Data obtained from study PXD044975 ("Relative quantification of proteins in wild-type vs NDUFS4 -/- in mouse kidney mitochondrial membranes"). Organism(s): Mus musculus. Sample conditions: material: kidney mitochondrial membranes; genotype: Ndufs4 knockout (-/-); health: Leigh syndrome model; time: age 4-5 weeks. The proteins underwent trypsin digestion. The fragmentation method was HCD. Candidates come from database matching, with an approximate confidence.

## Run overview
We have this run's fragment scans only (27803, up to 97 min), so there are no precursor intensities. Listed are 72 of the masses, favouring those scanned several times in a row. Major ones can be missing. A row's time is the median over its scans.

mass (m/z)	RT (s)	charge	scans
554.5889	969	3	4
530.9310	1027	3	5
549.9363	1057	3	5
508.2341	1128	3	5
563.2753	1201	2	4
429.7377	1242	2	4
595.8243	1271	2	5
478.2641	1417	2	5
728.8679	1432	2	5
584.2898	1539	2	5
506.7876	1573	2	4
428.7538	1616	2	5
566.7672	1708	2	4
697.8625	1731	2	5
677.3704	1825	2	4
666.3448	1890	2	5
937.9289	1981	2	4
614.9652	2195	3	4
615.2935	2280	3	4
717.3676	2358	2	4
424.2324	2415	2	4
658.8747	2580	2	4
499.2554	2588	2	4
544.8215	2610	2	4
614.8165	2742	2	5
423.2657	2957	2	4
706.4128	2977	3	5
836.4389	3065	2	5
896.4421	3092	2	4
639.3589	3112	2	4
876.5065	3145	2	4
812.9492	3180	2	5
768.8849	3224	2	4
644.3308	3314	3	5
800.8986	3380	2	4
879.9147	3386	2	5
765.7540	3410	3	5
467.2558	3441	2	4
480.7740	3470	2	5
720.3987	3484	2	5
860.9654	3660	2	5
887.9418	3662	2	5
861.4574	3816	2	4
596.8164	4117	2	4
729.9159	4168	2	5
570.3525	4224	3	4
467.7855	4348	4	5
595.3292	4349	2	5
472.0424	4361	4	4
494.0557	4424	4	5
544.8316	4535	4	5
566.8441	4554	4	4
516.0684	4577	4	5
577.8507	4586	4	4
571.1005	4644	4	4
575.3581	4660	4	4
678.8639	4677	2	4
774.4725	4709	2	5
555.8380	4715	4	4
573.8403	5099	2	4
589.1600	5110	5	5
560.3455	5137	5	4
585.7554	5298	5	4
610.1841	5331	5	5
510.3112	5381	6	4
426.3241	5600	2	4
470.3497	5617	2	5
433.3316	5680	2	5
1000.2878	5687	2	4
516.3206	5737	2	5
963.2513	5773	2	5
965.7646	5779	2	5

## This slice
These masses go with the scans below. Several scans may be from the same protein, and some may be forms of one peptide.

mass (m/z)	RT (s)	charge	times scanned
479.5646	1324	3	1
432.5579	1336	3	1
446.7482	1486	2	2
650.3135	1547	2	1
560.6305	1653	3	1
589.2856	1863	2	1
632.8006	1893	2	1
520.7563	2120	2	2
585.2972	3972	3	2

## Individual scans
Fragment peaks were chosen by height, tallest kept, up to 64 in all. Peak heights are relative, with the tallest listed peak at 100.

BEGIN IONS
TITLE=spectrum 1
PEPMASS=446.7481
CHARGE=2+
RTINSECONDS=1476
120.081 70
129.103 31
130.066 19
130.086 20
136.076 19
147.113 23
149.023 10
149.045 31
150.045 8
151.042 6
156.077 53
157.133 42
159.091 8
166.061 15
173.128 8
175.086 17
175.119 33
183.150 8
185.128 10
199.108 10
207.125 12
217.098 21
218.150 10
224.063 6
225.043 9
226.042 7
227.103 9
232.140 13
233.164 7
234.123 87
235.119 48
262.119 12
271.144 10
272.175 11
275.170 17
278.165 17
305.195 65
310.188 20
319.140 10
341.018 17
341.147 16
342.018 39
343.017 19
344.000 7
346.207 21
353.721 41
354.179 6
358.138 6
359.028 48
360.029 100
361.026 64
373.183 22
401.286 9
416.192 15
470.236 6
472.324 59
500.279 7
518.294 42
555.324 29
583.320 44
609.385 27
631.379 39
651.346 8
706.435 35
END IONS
Shortlist:
1) NFLATAGAK - 0.99
Assignments:
120.08: immonium F
129.10: y1-H2O
130.09: y1-NH3
147.11: y1
218.15: y2
234.12: a2
262.12: b2
275.17: y3
346.21: y4
500.28: y6-H2O
518.29: y6
631.38: y7

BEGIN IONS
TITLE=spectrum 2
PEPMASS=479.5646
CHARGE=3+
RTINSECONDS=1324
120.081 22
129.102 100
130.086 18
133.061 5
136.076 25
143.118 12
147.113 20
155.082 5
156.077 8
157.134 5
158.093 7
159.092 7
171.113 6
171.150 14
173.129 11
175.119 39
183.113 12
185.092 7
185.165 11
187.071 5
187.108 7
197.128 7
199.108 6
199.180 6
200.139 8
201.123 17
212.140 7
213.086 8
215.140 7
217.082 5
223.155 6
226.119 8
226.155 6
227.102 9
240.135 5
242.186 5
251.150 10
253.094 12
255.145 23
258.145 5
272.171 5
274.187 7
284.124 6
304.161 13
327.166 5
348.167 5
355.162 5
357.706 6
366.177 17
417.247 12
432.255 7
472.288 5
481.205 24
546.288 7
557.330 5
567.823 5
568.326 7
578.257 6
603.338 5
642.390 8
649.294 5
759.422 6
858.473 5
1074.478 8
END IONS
Shortlist:
1) HLDDPANQEIER - 0.99
Assignments:
158.09: y1-NH3
175.12: y1
223.16: a2
251.15: b2
284.12: int DPA
304.16: y2
348.17: b3-H2O
366.18: b3
417.25: y3
481.21: b4
546.29: y4
578.26: b5
649.29: b6

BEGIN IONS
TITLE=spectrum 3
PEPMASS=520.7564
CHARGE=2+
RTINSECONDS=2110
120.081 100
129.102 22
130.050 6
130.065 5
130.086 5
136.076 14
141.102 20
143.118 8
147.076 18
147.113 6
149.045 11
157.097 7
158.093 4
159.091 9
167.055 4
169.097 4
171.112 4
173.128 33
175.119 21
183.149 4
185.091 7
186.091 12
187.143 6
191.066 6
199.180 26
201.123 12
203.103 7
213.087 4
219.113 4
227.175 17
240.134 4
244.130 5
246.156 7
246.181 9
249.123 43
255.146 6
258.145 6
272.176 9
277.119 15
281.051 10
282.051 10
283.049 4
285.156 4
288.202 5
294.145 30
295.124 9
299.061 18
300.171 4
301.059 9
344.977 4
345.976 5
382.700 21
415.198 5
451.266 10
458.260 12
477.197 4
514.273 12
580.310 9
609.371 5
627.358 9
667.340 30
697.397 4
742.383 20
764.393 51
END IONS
Shortlist:
1) FEPSEYIR - 0.99
Assignments:
120.08: immonium F
136.08: immonium Y
158.09: y1-NH3
175.12: y1
249.12: a2
277.12: b2
288.20: y2
382.70: y6^2
451.27: y3
477.20: int PSEY
580.31: y4
667.34: y5
764.39: y6

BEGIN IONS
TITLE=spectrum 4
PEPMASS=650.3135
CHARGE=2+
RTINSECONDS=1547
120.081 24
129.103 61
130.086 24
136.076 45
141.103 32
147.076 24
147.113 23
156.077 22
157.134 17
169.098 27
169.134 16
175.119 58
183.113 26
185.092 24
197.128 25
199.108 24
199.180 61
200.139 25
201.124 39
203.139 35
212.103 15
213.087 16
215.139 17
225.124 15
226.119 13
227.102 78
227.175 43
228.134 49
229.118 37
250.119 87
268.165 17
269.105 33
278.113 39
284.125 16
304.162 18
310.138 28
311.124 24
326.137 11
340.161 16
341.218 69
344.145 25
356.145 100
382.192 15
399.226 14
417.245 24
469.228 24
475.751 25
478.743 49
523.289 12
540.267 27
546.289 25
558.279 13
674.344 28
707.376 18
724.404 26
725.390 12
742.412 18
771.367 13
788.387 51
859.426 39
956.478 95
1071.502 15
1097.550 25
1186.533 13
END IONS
Compared with scan 2, the neutral mass is about 137.06 Da lighter. The peaks in common include that scan's y1, y2, y3 and y4. Shifted by that mass: that scan's b3 to 229.12 (b2 here), b4 to 344.15 (b3 here).
Shortlist:
1) LDDPANQEIER - 0.99
Assignments:
175.12: y1
201.12: a2
229.12: b2
284.13: int DPA
304.16: y2
326.14: b3-H2O
344.15: b3
417.25: y3
478.74: y8^2
546.29: y4
674.34: y5
771.37: y6-NH3
788.39: y6
859.43: y7
956.48: y8
1071.50: y9
1186.53: y10

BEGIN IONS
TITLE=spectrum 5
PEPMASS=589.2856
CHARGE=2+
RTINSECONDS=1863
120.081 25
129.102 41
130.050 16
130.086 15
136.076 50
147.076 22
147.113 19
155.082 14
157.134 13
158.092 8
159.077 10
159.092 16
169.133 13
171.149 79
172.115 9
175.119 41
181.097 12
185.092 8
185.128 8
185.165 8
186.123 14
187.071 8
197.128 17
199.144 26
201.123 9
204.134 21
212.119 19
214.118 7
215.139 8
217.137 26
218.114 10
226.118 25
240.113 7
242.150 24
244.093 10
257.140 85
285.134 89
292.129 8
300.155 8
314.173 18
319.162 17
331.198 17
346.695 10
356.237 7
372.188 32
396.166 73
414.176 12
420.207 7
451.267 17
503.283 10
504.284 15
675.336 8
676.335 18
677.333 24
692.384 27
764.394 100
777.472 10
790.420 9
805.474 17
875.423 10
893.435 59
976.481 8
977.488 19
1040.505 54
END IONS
Relative to scan 3, the neutral mass is about 137.06 Da heavier. Shared peaks include scan 3's y1, y3 and y6. Shifted by that mass: scan 3's b2 to 414.18 (b3 here).
Shortlist:
1) HFEPSEYIR - 0.99
Assignments:
120.08: immonium F
136.08: immonium Y
158.09: y1-NH3
175.12: y1
185.09: int PS
257.14: a2
285.13: b2
396.17: b3-H2O
414.18: b3
451.27: y3
764.39: y6
875.42: y7-H2O
893.44: y7
1040.51: y8

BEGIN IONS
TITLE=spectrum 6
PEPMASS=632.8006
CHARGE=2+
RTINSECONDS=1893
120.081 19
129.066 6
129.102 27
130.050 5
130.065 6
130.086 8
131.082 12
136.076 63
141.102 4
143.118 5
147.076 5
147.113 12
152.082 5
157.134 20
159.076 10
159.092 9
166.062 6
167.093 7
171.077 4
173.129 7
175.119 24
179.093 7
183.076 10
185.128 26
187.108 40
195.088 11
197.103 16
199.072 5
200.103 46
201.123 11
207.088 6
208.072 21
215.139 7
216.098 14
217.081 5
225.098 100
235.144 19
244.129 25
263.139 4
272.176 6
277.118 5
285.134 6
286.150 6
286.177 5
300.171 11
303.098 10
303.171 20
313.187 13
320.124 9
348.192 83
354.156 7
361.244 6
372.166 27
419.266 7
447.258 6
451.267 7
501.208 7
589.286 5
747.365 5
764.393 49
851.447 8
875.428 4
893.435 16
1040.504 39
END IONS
Relative to scan 5, this peptide measures about 87.03 Da heavier. The peaks in common include scan 5's y1, y3, y6, y7 and y8. Moved by the same mass: scan 5's b2 to 372.17 (b3 here), b3 to 501.21 (b4 here).
Shortlist:
1) SHFEPSEYIR - 0.99
Assignments:
120.08: immonium F
136.08: immonium Y
175.12: y1
197.10: a2
207.09: b2-H2O
225.10: b2
354.16: b3-H2O
372.17: b3
451.27: y3
501.21: b4
589.29: y9^2
747.37: y6-NH3
764.39: y6
875.43: y7-H2O
893.44: y7
1040.50: y8

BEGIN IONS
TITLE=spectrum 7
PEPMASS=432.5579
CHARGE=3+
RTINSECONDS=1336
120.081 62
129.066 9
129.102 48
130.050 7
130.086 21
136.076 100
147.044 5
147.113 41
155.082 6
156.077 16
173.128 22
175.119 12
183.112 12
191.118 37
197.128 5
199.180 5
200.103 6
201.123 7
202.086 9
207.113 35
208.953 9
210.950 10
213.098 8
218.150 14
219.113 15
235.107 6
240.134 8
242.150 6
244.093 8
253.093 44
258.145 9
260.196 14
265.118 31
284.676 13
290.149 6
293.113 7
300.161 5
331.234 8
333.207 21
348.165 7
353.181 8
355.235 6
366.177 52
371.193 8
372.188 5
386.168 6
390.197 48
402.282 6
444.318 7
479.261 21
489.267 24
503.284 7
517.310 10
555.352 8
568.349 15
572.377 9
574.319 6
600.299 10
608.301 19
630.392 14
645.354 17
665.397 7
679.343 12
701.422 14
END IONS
Shortlist:
1) DHLIEAQVGGEK - 0.99
Assignments:
129.10: y1-H2O
130.09: y1-NH3
147.11: y1
240.13: b4^2
244.09: int GGE
253.09: b2
258.15: y2-H2O
300.16: y6-H2O^2
348.17: b3-H2O
366.18: b3
372.19: y4-H2O
390.20: y4
479.26: b4
489.27: y5
600.30: y6-NH3
608.30: b5
679.34: b6

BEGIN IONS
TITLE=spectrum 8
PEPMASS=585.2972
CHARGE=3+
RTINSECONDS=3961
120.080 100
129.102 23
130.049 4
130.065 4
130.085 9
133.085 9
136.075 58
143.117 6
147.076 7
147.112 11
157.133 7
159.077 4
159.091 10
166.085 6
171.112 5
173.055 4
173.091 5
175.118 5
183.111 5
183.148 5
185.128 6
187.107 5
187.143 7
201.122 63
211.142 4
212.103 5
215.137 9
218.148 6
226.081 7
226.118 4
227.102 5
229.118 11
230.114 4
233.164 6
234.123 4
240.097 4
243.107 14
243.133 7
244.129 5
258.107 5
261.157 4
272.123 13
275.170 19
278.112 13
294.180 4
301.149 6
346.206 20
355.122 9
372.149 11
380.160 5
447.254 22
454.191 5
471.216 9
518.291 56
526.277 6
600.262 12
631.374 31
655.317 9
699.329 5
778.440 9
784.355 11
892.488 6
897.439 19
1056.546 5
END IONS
Against scan 1, the neutral mass is about 861.39 Da heavier. Shared peaks include that scan's y1, y2, y3, y4, y6 and y7.
Shortlist:
1) DINQEVYNFLATAGAK - 0.99
Assignments:
120.08: immonium F
129.10: y1-H2O
130.09: y1-NH3
136.08: immonium Y
147.11: y1
157.13: int LA-CO
173.09: int AT
185.13: int LA
201.12: a2
212.10: int TAG-H2O
218.15: y2
226.12: int ATA-H2O
229.12: b2
230.11: int TAG
233.16: int FL-CO
240.10: int QE-H2O
243.11: int NQ
244.13: int ATA
258.11: int QE
261.16: int FL
275.17: y3
278.11: int YN
301.15: int ATAG
346.21: y4
372.15: int NQE
447.25: y5
454.19: b4-NH3
471.22: b4
518.29: y6
600.26: b5
631.37: y7
699.33: b6
778.44: y8
892.49: y9

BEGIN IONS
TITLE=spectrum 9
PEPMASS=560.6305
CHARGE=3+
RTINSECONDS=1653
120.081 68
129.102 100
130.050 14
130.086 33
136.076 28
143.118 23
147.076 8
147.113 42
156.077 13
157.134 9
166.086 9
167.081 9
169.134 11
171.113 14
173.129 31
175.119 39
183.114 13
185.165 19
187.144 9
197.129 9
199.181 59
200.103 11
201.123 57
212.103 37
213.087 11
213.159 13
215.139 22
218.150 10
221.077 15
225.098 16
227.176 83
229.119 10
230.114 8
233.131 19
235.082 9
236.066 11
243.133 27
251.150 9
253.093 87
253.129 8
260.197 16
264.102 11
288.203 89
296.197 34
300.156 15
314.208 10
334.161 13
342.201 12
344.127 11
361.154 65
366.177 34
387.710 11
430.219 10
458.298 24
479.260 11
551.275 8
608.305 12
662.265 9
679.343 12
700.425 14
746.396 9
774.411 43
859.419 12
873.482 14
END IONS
Compared with scan 7, this peptide measures about 384.22 Da heavier. Shared peaks include that scan's b2, b3, b4, b5 and b6. Moved by the same mass: that scan's y4 to 774.41 (y7 here), y5 to 873.48 (y8 here).
Shortlist:
1) DHLIEAQVGGEKDLR - 0.99
Assignments:
175.12: y1
225.10: a2
235.08: b2-H2O
253.09: b2
288.20: y2
366.18: b3
387.71: y7^2
479.26: b4
608.31: b5
679.34: b6
774.41: y7
873.48: y8

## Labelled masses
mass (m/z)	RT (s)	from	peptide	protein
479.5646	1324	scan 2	HLDDPANQEIER	Aco2
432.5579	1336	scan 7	DHLIEAQVGGEK	Aco2
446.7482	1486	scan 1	NFLATAGAK	Aco2
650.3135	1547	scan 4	LDDPANQEIER	Aco2
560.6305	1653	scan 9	DHLIEAQVGGEKDLR	Aco2
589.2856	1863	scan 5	HFEPSEYIR	Aco2
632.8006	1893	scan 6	SHFEPSEYIR	Aco2
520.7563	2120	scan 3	FEPSEYIR	Aco2
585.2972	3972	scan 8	DINQEVYNFLATAGAK	Aco2

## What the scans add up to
- Scans 1, 2, 3, 4, 5, 6, 7, 8 and 9: 9 peptides of Aconitate hydratase, mitochondrial (Aco2, Q99KI0). These scans cover residues 35-44, 73-84, 127-141 and 145-160 of its 780 residues.